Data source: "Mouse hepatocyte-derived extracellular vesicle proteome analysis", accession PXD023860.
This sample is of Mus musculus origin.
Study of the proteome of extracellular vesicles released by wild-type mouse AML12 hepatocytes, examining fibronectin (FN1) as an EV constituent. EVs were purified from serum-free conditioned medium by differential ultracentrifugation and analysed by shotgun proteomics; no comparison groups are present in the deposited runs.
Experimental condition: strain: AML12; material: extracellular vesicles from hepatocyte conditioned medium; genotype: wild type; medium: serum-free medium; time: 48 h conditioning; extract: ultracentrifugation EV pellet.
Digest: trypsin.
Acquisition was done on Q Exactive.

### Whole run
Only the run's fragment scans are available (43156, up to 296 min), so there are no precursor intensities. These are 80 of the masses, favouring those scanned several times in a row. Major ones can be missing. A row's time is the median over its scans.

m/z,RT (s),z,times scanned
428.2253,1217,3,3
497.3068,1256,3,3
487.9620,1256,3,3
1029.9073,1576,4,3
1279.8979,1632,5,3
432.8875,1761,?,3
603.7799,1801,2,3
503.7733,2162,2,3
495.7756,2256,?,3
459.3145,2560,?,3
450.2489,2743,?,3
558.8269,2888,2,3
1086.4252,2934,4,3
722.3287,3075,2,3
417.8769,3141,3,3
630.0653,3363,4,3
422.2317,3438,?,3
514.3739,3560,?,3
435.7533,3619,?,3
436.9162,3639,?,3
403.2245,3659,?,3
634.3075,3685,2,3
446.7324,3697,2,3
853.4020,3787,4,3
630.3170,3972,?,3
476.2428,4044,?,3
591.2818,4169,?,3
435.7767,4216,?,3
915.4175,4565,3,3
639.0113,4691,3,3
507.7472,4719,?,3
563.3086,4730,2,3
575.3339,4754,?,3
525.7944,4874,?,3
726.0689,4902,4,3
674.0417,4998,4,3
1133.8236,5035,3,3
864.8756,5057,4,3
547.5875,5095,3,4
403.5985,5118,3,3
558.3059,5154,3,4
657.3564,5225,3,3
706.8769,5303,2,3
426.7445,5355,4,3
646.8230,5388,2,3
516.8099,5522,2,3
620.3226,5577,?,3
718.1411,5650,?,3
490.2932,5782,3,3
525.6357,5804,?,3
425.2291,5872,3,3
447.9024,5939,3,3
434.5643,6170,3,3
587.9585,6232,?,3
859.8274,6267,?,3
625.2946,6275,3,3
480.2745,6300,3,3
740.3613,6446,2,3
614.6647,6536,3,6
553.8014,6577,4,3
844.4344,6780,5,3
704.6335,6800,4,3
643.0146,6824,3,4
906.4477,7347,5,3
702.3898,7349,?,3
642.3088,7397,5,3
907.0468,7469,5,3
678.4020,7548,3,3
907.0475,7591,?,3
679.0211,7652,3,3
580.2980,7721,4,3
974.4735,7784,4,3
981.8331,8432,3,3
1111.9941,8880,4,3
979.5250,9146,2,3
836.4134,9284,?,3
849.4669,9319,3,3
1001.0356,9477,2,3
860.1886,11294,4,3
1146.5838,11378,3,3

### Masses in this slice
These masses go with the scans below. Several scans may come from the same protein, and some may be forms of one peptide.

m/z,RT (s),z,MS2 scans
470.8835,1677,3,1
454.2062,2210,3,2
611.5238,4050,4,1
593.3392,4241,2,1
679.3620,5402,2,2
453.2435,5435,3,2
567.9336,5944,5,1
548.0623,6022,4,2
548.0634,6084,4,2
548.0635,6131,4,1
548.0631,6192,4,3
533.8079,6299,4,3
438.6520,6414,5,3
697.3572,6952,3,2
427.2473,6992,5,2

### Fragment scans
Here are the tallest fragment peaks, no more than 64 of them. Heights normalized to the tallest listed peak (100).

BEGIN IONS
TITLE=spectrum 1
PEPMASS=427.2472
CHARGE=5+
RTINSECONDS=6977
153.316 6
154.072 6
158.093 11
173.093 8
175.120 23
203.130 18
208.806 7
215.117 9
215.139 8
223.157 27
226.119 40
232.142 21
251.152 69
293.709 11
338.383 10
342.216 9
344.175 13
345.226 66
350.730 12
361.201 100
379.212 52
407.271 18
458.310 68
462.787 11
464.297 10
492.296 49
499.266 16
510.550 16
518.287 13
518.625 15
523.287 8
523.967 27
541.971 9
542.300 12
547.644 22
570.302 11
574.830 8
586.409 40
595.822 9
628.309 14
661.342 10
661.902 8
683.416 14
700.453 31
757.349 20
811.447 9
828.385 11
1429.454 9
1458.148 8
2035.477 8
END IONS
Annotated peaks:
| m/z | ion |
|---|---|
| 158.093 | y1-17 |
| 175.120 | y1 |
| 215.117 | y2-17 |
| 223.157 | a2 |
| 232.142 | y2 |
| 251.152 | b2 |
| 293.709 | y5^2+ |
| 342.216 | y6-17^2+ |
| 345.226 | y3 |
| 350.730 | y6^2+ |
| 361.201 | b3-18 |
| 379.212 | b3 |
| 407.271 | y7^2+ |
| 458.310 | y4 |
| 462.787 | y8-18^2+ |
| 492.296 | b4 |
| 499.266 | int. IRND |
| 523.967 | y13^3+ |
| 547.644 | y14^3+ |
| 586.409 | y5 |
| 595.822 | b10^2+ |
| 683.416 | y6-17 |
| 700.453 | y6 |
Best candidate: HLQLAIRNDEELNKLLGR
ID confidence: 99%
Source protein: Histone H2A type 1-B (H2ac4, C0HKE1) (or a close relative)

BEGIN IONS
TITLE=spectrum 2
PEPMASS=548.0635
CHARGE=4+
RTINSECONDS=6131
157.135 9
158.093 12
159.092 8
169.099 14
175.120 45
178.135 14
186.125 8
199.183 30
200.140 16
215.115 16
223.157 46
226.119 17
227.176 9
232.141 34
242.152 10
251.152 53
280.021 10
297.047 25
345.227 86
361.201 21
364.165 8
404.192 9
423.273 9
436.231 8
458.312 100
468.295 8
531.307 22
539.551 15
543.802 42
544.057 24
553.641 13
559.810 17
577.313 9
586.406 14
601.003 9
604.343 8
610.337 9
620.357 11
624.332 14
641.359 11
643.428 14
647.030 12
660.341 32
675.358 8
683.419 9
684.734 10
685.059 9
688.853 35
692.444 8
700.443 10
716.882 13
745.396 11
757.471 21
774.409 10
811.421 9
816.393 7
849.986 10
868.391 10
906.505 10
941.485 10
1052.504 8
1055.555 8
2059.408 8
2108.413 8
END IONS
Annotated peaks: -
Best candidate: no reliable match

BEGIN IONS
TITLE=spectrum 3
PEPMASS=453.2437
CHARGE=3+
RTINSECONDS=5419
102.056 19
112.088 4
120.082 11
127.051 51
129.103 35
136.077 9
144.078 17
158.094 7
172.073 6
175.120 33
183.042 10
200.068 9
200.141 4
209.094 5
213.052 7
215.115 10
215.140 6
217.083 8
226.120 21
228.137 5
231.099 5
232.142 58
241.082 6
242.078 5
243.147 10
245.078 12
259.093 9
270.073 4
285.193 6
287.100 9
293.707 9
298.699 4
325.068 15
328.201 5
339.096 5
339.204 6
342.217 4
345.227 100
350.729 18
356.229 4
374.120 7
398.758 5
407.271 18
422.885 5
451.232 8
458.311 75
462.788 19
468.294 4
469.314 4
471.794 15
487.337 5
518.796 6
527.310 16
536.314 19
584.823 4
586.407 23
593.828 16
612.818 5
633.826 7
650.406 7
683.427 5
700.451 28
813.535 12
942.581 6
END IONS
Relative to scan 1, this peptide measures about 774.49 Da lighter. Recurring here: that scan's y2, y3, y4, y5, y5^2+, y6, y6^2+ and y7^2+.
Annotated peaks:
| m/z | ion |
|---|---|
| 102.056 | imm E |
| 112.088 | imm R-17 |
| 144.078 | a1 |
| 158.094 | y1-17 |
| 172.073 | b1 |
| 175.120 | y1 |
| 200.141 | int. LN-28 |
| 215.115 | y2-17 |
| 217.083 | int. DE-28 |
| 228.137 | int. LN |
| 231.099 | int. EE-28 |
| 232.142 | y2 |
| 241.082 | int. EE-18 |
| 243.147 | int. NK |
| 245.078 | int. DE |
| 259.093 | int. EE |
| 270.073 | b2-17 |
| 285.193 | y5-17^2+ |
| 287.100 | b2 |
| 293.707 | y5^2+ |
| 328.201 | y3-17 |
| 342.217 | y6-17^2+ |
| 345.227 | y3 |
| 350.729 | y6^2+ |
| 356.229 | int. LNK |
| 374.120 | int. DEE |
| 398.758 | y7-17^2+ |
| 407.271 | y7^2+ |
| 458.311 | y4 |
| 462.788 | y8-18^2+ |
| 469.314 | int. LNKL |
| 471.794 | y8^2+ |
| 527.310 | y9-18^2+ |
| 536.314 | y9^2+ |
| 584.823 | y10-18^2+ |
| 586.407 | y5 |
| 593.828 | y10^2+ |
| 683.427 | y6-17 |
| 700.451 | y6 |
| 813.535 | y7 |
| 942.581 | y8 |
Best candidate: [+57.0215]-NDEELNKLLGR
ID confidence: 90%
Source protein: Histone H2A type 1-B (H2ac4, C0HKE1) (or a close relative)

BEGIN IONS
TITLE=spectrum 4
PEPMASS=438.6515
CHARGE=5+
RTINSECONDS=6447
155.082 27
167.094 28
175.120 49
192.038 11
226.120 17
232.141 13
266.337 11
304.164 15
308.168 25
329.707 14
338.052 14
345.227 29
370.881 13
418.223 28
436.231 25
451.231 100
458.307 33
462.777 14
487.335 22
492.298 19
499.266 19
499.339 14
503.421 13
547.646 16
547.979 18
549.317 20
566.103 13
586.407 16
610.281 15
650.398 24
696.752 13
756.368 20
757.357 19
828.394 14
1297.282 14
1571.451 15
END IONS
Annotated peaks:
| m/z | ion |
|---|---|
| 167.094 | a1 |
| 175.120 | y1 |
| 232.141 | y2 |
| 308.168 | b2 |
| 345.227 | y3 |
| 418.223 | b3-18 |
| 436.231 | b3 |
| 458.307 | y4 |
| 499.266 | int. IRND |
| 547.646 | y14^3+ |
| 547.979 | y14^3+ isotope |
| 549.317 | b4 |
| 586.407 | y5 |
Best candidate: [+57.0215]-HLQLAIRNDEELNKLLGR
ID confidence: 30%
Other possibilities: H[+57.0215]LQLAIRNDEELNKLLGR, probability 10%
These differ only in where the modification sits.
Source protein: Histone H2A type 1-B (H2ac4, C0HKE1) (or a close relative), if the peptide is right

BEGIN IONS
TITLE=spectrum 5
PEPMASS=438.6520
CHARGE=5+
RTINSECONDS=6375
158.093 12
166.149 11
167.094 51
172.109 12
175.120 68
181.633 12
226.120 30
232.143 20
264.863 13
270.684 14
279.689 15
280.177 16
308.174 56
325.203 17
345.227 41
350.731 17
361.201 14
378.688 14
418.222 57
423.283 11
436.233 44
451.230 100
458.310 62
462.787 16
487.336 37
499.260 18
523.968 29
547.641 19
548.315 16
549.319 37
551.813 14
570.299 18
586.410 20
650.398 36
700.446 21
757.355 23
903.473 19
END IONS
Against scan 1, the neutral mass is about 57.02 Da heavier. The peaks in common include scan 1's y2, y3, y4, y5, y6, y6^2+, y13^3+ and y14^3+. Moved by the same mass: scan 1's b2 to 308.174, b3 to 436.233, b4 to 549.319.
Annotated peaks:
| m/z | ion |
|---|---|
| 158.093 | y1-17 |
| 167.094 | a1 |
| 175.120 | y1 |
| 232.143 | y2 |
| 280.177 | a2 |
| 308.174 | b2 |
| 345.227 | y3 |
| 350.731 | y6^2+ |
| 418.222 | b3-18 |
| 436.233 | b3 |
| 458.310 | y4 |
| 462.787 | y8-18^2+ |
| 523.968 | y13^3+ |
| 547.641 | y14^3+ |
| 549.319 | b4 |
| 586.410 | y5 |
| 700.446 | y6 |
Best candidate: [+57.0215]-HLQLAIRNDEELNKLLGR
ID confidence: 65%
Other possibilities: H[+57.0215]LQLAIRNDEELNKLLGR, probability 10%
These differ only in where the modification sits.
Source protein: Histone H2A type 1-B (H2ac4, C0HKE1) (or a close relative), if the peptide is right

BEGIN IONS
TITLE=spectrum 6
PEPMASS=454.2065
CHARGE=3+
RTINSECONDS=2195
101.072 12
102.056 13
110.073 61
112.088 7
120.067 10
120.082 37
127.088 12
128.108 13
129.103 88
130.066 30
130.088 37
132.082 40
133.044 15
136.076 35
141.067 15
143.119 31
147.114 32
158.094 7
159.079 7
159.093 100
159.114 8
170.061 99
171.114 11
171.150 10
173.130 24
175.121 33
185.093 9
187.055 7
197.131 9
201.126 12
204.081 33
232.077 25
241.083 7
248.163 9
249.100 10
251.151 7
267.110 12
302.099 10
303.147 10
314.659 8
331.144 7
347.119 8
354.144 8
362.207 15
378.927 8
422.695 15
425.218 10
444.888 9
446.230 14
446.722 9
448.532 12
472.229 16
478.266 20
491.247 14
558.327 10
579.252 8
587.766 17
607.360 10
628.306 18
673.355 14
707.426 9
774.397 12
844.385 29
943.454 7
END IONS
Annotated peaks:
| m/z | ion |
|---|---|
| 102.056 | imm E |
| 110.073 | imm H |
| 129.103 | y1-18 |
| 130.088 | y1-17 |
| 133.044 | imm C(cam) |
| 147.114 | y1 |
| 159.093 | imm W |
| 248.163 | y2 |
| 314.659 | y5^2+ |
| 331.144 | int. C[+57.0215]AV |
| 347.119 | b2 |
| 354.144 | int. SEH |
| 362.207 | y3 |
| 422.695 | y7^2+ |
| 448.532 | p-17^3+ |
| 472.229 | y8^2+ |
| 491.247 | y4 |
| 579.252 | y10-17^2+ |
| 587.766 | y10^2+ |
| 628.306 | y5 |
| 844.385 | y7 |
| 943.454 | y8 |
Best candidate: WC[+57.0215]AVSEHENTK
ID confidence: 99%
Source protein: Serotransferrin (Tf, Q921I1)

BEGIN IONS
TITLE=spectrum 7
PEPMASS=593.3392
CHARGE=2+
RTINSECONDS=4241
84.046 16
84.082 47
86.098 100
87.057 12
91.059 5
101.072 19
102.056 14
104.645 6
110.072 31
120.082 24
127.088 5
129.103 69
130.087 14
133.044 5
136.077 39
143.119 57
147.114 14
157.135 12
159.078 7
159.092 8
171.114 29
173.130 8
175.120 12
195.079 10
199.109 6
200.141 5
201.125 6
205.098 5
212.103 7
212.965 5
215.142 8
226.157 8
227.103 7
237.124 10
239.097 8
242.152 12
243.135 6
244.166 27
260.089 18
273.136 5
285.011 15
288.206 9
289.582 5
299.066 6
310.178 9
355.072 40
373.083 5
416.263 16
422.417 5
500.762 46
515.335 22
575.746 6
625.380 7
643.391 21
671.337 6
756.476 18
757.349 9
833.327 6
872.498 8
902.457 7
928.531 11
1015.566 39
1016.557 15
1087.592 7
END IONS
Annotated peaks:
| m/z | ion |
|---|---|
| 84.046 | imm Q-17 |
| 86.098 | imm L/I |
| 101.072 | imm Q |
| 143.119 | a2 |
| 171.114 | b2 |
| 260.089 | int. SGD |
| 288.206 | y2 |
| 416.263 | y3 |
| 515.335 | y4 |
| 643.391 | y5 |
| 671.337 | b7 |
| 756.476 | y6 |
| 928.531 | y8 |
| 1015.566 | y9 |
Best candidate: VASGDLQVQRL
ID confidence: 99%
Source protein: Immunoglobulin superfamily member 8 (Igsf8, Q8R366)

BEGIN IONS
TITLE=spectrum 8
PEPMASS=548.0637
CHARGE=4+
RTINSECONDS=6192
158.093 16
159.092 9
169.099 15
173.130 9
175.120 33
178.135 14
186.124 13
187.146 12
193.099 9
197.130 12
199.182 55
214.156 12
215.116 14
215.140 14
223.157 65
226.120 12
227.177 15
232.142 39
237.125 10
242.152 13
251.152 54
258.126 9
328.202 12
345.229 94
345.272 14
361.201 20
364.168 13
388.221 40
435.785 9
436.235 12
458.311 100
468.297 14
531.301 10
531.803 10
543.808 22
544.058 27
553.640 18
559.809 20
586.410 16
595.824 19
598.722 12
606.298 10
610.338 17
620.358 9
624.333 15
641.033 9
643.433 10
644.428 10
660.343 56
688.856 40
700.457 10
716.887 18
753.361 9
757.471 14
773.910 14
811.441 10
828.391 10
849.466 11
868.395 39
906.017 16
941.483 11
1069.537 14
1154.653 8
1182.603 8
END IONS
Compared with scan 1, the neutral mass is about 57.03 Da heavier. Recurring here: scan 1's b2, b10^2+, y1, y2, y3 and y4. Moved by the same mass, divided by the ion's charge: that scan's y5 to 643.433, y6 to 757.471, y7^2+ to 435.785.
Annotated peaks:
| m/z | ion |
|---|---|
| 158.093 | y1-17 |
| 175.120 | y1 |
| 199.182 | int. LL-28 |
| 214.156 | int. LQ-28 |
| 215.116 | y2-17 |
| 223.157 | a2 |
| 227.177 | int. LL |
| 232.142 | y2 |
| 242.152 | int. LQ |
| 251.152 | b2 |
| 328.202 | y3-17 |
| 345.229 | y3 |
| 361.201 | b3-18 |
| 435.785 | y7^2+ |
| 458.311 | y4 |
| 531.301 | b9^2+ |
| 531.803 | b9^2+ isotope |
| 543.808 | p-17^4+ |
| 544.058 | p-17^4+ isotope |
| 595.824 | b10^2+ |
| 643.433 | y5 |
| 660.343 | b11^2+ |
| 716.887 | b12^2+ |
| 757.471 | y6 |
| 773.910 | b13^2+ |
| 849.466 | y14^2+ |
| 906.017 | y15^2+ |
Best candidate: HLQLAIRNDEELNK[+57.0215]LLGR
ID confidence: 75%
Source protein: Histone H2A type 1-B (H2ac4, C0HKE1) (or a close relative), if the peptide is right

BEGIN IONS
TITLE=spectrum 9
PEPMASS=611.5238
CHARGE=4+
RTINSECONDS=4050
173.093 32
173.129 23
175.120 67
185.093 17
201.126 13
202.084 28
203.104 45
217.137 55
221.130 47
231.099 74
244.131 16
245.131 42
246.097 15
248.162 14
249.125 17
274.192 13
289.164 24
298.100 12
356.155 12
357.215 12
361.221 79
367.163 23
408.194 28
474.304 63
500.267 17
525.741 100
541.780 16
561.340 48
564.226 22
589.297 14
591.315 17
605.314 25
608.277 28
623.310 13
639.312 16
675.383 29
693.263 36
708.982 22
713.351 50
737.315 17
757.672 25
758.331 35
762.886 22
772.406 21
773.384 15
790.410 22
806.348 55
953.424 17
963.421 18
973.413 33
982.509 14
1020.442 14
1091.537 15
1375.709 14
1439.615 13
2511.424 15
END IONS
Annotated peaks:
| m/z | ion |
|---|---|
| 173.093 | b2 |
| 248.162 | y2 |
| 408.194 | y3 |
| 608.277 | y5 |
| 737.315 | y6 |
| 757.672 | y19^3+ |
| 963.421 | y8 |
| 1020.442 | y9 |
Best candidate: ATFGC[+57.0215]HETYKLDGPEEAEC[+57.0215]TK
ID confidence: 90%
Source protein: Beta-2-glycoprotein 1 (Apoh, Q01339)

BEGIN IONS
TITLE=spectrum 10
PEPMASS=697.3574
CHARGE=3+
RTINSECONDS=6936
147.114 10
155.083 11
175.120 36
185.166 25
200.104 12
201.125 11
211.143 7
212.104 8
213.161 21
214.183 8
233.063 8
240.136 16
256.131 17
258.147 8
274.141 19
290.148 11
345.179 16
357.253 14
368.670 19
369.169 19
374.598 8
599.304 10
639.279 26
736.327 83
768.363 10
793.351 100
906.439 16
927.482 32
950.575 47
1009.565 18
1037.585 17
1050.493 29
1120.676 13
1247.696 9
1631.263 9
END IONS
Annotated peaks:
| m/z | ion |
|---|---|
| 155.083 | int. GP |
| 175.120 | y1 |
| 185.166 | a2 |
| 200.104 | int. AQ |
| 201.125 | int. SL |
| 212.104 | int. GPG |
| 213.161 | b2 |
| 240.136 | int. IGS-18 |
| 258.147 | int. IGS |
| 290.148 | y2 |
| 368.670 | y6^2+ |
| 639.279 | y5 |
| 736.327 | y6 |
| 793.351 | y7 |
| 906.439 | y8 |
| 927.482 | b9 |
| 1050.493 | y10 |
Best candidate: LVAQLDTEGIGSLGPGYEDR
ID confidence: 90%
Source protein: Immunoglobulin superfamily member 8 (Igsf8, Q8R366)

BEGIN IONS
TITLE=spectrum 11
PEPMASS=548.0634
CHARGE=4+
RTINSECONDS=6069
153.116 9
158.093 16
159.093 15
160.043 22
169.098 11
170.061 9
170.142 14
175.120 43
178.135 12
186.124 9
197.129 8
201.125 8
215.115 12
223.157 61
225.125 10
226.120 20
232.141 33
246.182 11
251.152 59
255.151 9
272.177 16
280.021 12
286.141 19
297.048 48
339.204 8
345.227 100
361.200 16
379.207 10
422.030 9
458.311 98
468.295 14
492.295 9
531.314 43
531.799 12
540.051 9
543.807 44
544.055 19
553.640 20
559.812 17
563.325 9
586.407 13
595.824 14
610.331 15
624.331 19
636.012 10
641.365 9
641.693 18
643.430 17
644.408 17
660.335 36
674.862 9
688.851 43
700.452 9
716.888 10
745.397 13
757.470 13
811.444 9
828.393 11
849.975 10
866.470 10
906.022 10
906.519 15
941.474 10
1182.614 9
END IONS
Relative to scan 1, the neutral mass is about 57.02 Da heavier. Recurring here: scan 1's b3, b4, y1, y2, y3, y4, y5 and y6. Moved by the same mass, divided by the ion's charge: scan 1's b10^2+ to 624.331.
Annotated peaks:
| m/z | ion |
|---|---|
| 158.093 | y1-17 |
| 175.120 | y1 |
| 215.115 | y2-17 |
| 223.157 | a2 |
| 232.141 | y2 |
| 251.152 | b2 |
| 345.227 | y3 |
| 361.200 | b3-18 |
| 379.207 | b3 |
| 458.311 | y4 |
| 492.295 | b4 |
| 543.807 | p-17^4+ |
| 544.055 | p-17^4+ isotope |
| 559.812 | b9^2+ |
| 586.407 | y5 |
| 624.331 | b10^2+ |
| 688.851 | b11^2+ |
| 700.452 | y6 |
| 745.397 | b12^2+ |
| 866.470 | b14^2+ |
| 906.022 | y15^2+ |
| 906.519 | y15^2+ isotope |
Best candidate: HLQLAIRND[+57.0215]EELNKLLGR
ID confidence: 60%
Source protein: Histone H2A type 1-B (H2ac4, C0HKE1) (or a close relative), if the peptide is right

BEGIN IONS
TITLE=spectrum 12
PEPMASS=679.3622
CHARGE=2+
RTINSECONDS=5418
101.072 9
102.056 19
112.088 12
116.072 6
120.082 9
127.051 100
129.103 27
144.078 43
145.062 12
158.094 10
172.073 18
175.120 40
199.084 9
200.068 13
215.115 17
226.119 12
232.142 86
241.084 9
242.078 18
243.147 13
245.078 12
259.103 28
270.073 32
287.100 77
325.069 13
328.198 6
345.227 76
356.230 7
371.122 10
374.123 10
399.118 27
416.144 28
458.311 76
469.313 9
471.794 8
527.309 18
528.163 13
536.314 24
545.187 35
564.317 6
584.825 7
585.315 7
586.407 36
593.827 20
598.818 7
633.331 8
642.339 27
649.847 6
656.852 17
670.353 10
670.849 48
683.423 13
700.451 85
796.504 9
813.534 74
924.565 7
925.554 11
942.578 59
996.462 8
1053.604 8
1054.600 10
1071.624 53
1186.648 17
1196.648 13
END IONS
The same neutral mass as scan 3, at another charge and at about the same time. The peaks in common include scan 3's y4, y5, y6, y7, y8, y8^2+, y9^2+ and y10^2+.
Annotated peaks:
| m/z | ion |
|---|---|
| 102.056 | imm E |
| 112.088 | imm R-17 |
| 144.078 | a1 |
| 158.094 | y1-17 |
| 172.073 | b1 |
| 175.120 | y1 |
| 215.115 | y2-17 |
| 232.142 | y2 |
| 243.147 | int. NK |
| 245.078 | int. DE |
| 259.103 | a2 |
| 270.073 | b2-17 |
| 287.100 | b2 |
| 328.198 | y3-17 |
| 345.227 | y3 |
| 356.230 | int. LNK |
| 374.123 | int. DEE |
| 399.118 | b3-17 |
| 416.144 | b3 |
| 458.311 | y4 |
| 469.313 | int. LNKL |
| 471.794 | y8^2+ |
| 527.309 | y9-18^2+ |
| 528.163 | b4-17 |
| 536.314 | y9^2+ |
| 545.187 | b4 |
| 584.825 | y10-18^2+ |
| 585.315 | y10-17^2+ |
| 586.407 | y5 |
| 593.827 | y10^2+ |
| 670.353 | p-18^2+ |
| 670.849 | p-17^2+ |
| 683.423 | y6-17 |
| 700.451 | y6 |
| 796.504 | y7-17 |
| 813.534 | y7 |
| 924.565 | y8-18 |
| 925.554 | y8-17 |
| 942.578 | y8 |
| 996.462 | b8-17 |
| 1053.604 | y9-18 |
| 1054.600 | y9-17 |
| 1071.624 | y9 |
| 1186.648 | y10 |
Best candidate: [+57.0215]-NDEELNKLLGR
ID confidence: 90%
Source protein: Histone H2A type 1-B (H2ac4, C0HKE1) (or a close relative)

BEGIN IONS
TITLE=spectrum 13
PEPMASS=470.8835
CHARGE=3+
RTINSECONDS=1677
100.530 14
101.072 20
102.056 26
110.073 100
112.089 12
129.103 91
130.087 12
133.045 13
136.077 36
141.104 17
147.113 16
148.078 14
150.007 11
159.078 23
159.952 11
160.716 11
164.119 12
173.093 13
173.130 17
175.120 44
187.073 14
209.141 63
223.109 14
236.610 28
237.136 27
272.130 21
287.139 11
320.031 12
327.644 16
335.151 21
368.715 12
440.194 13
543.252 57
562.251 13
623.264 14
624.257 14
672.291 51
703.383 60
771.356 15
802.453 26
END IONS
Annotated peaks:
| m/z | ion |
|---|---|
| 102.056 | imm E |
| 110.073 | imm H |
| 112.089 | imm R-17 |
| 133.045 | imm C(cam) |
| 136.077 | imm Y |
| 175.120 | y1 |
| 236.610 | y3^2+ |
| 272.130 | y4^2+ |
| 327.644 | y5-18^2+ |
| 335.151 | y2 |
| 543.252 | y4 |
| 623.264 | b5-17 |
| 672.291 | y5 |
| 771.356 | y6 |
Best candidate: KC[+57.0215]SYTVEAHC[+57.0215]R
ID confidence: 99%
Source protein: Beta-2-glycoprotein 1 (Apoh, Q01339)

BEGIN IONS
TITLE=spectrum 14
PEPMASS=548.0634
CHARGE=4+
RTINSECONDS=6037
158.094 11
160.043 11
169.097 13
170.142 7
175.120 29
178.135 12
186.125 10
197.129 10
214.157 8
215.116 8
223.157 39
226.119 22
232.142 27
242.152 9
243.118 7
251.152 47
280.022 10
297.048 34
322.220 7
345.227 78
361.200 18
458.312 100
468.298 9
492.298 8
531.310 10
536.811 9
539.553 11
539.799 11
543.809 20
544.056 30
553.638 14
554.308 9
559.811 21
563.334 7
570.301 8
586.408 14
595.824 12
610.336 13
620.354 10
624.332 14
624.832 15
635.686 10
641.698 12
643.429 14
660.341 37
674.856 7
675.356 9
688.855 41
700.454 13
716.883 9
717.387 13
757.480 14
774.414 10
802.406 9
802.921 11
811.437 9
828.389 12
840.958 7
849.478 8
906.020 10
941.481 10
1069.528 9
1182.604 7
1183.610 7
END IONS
Annotated peaks:
| m/z | ion |
|---|---|
| 158.094 | y1-17 |
| 175.120 | y1 |
| 214.157 | int. LQ-28 |
| 215.116 | y2-17 |
| 223.157 | a2 |
| 232.142 | y2 |
| 242.152 | int. LQ |
| 251.152 | b2 |
| 322.220 | y5^2+ |
| 345.227 | y3 |
| 361.200 | b3-18 |
| 458.312 | y4 |
| 492.298 | b4 |
| 543.809 | p-17^4+ |
| 544.056 | p-17^4+ isotope |
| 563.334 | b5 |
| 595.824 | b10^2+ |
| 643.429 | y5 |
| 660.341 | b11^2+ |
| 716.883 | b12^2+ |
| 717.387 | b12^2+ isotope |
| 757.480 | y6 |
| 840.958 | y14-17^2+ |
| 849.478 | y14^2+ |
| 906.020 | y15^2+ |
Best candidate: HLQLAIRNDEELNK[+57.0215]LLGR
ID confidence: 35%
Other possibilities: HLQLAIRND[+57.0215]EELNKLLGR, probability 25%
These differ only in where the modification sits.
Source protein: Histone H2A type 1-B (H2ac4, C0HKE1) (or a close relative), if the peptide is right

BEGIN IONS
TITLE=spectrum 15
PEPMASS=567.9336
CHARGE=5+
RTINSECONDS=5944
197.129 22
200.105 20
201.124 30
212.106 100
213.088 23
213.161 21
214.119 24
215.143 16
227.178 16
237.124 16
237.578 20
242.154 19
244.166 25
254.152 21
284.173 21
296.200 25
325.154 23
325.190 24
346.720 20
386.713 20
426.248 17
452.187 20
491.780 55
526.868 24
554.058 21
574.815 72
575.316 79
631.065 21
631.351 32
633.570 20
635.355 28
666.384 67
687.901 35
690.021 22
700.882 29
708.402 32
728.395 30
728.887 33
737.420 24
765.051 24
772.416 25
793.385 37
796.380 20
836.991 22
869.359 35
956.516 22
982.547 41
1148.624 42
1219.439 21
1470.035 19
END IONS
Annotated peaks:
| m/z | ion |
|---|---|
| 201.124 | b2 |
| 214.119 | int. GGV |
| 284.173 | y2 |
| 296.200 | b3-18 |
| 325.190 | int. LPN |
| 574.815 | y9^2+ |
| 575.316 | y9^2+ isotope |
| 666.384 | y17^3+ |
| 687.901 | y11^2+ |
| 708.402 | b8-18 |
| 1148.624 | y9 |
Best candidate: VTIAQGGVLPNIQAVLLPKKTESH[+57.0215]HK
ID confidence: 15%
Other possibilities: VTIAQGGVLPNIQAVLLPKK[+57.0215]TESHHK, probability 10%; VTIAQGGVLPNIQAVLLPK[+57.0215]KTESHHK, probability 10%
These differ only in where the modification sits.
Source protein: Histone H2A type 1-B (H2ac4, C0HKE1) (or a close relative), if the peptide is right

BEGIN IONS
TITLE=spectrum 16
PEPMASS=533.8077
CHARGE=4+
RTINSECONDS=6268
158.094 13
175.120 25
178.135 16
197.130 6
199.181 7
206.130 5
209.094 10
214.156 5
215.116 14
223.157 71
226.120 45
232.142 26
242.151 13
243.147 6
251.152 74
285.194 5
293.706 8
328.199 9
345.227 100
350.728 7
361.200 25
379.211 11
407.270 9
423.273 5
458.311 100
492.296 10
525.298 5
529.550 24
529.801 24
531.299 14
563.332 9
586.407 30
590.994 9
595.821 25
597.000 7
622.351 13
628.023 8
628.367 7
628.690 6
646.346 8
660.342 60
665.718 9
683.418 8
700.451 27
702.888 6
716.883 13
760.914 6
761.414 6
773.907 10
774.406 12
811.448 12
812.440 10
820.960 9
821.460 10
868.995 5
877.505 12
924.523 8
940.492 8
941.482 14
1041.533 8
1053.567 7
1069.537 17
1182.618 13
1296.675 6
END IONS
The same neutral mass as scan 1, in a different charge state, but 12 min earlier. Shared peaks include scan 1's y2, y3, y4, y5, y5^2+, y6, y6^2+ and y7^2+.
Annotated peaks:
| m/z | ion |
|---|---|
| 158.094 | y1-17 |
| 175.120 | y1 |
| 214.156 | int. LQ-28 |
| 215.116 | y2-17 |
| 223.157 | a2 |
| 232.142 | y2 |
| 242.151 | int. LQ |
| 243.147 | int. NK |
| 251.152 | b2 |
| 285.194 | y5-17^2+ |
| 293.706 | y5^2+ |
| 328.199 | y3-17 |
| 345.227 | y3 |
| 350.728 | y6^2+ |
| 361.200 | b3-18 |
| 379.211 | b3 |
| 407.270 | y7^2+ |
| 458.311 | y4 |
| 492.296 | b4 |
| 529.550 | p-17^4+ |
| 529.801 | p-17^4+ isotope |
| 531.299 | b9^2+ |
| 563.332 | b5 |
| 586.407 | y5 |
| 595.821 | b10^2+ |
| 628.023 | y16^3+ |
| 660.342 | b11^2+ |
| 665.718 | y17^3+ |
| 683.418 | y6-17 |
| 700.451 | y6 |
| 716.883 | b12^2+ |
| 773.907 | b13^2+ |
| 774.406 | b13^2+ isotope |
| 820.960 | y14^2+ |
| 821.460 | y14^2+ isotope |
| 868.995 | y15-17^2+ |
| 877.505 | y15^2+ |
Best candidate: HLQLAIRNDEELNKLLGR
ID confidence: 99%
Source protein: Histone H2A type 1-B (H2ac4, C0HKE1) (or a close relative)

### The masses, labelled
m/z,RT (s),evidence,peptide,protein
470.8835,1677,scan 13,KC[+57.0215]SYTVEAHC[+57.0215]R,Apoh
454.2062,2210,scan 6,WC[+57.0215]AVSEHENTK,Tf
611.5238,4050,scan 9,ATFGC[+57.0215]HETYKLDGPEEAEC[+57.0215]TK,Apoh
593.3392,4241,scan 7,VASGDLQVQRL,Igsf8
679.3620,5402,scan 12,[+57.0215]-NDEELNKLLGR,H2ac4 (or a close relative)
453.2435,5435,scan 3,[+57.0215]-NDEELNKLLGR,H2ac4 (or a close relative)
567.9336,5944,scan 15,VTIAQGGVLPNIQAVLLPKKTESH[+57.0215]HK (only a guess),"H2ac4 (or a close relative), if the peptide is right"
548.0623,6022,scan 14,HLQLAIRNDEELNK[+57.0215]LLGR (only a guess),"H2ac4 (or a close relative), if the peptide is right"
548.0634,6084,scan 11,HLQLAIRND[+57.0215]EELNKLLGR (uncertain),"H2ac4 (or a close relative), if the peptide is right"
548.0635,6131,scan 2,no label,-
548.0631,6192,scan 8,HLQLAIRNDEELNK[+57.0215]LLGR (uncertain),"H2ac4 (or a close relative), if the peptide is right"
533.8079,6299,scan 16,HLQLAIRNDEELNKLLGR,H2ac4 (or a close relative)
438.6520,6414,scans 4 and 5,[+57.0215]-HLQLAIRNDEELNKLLGR (uncertain),"H2ac4 (or a close relative), if the peptide is right"
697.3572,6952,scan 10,LVAQLDTEGIGSLGPGYEDR,Igsf8
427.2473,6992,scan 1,HLQLAIRNDEELNKLLGR,H2ac4 (or a close relative)

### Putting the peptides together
- Scans 1, 3, 12 and 16: 2 peptides of Histone H2A type 1-B (H2ac4, C0HKE1). These scans cover residues 83-100 of its 130 residues. Each could also come from a close relative. Scans 4, 5, 8, 11, 14 and 15 may belong here too.
- Scans 7 and 10: 2 peptides of Immunoglobulin superfamily member 8 (Igsf8, Q8R366). These scans cover residues 93-103 and 356-375 of its 611 residues.
- Scans 9 and 13: 2 peptides of Beta-2-glycoprotein 1 (Apoh, Q01339). These scans cover residues 230-250 and 306-316 of its 345 residues.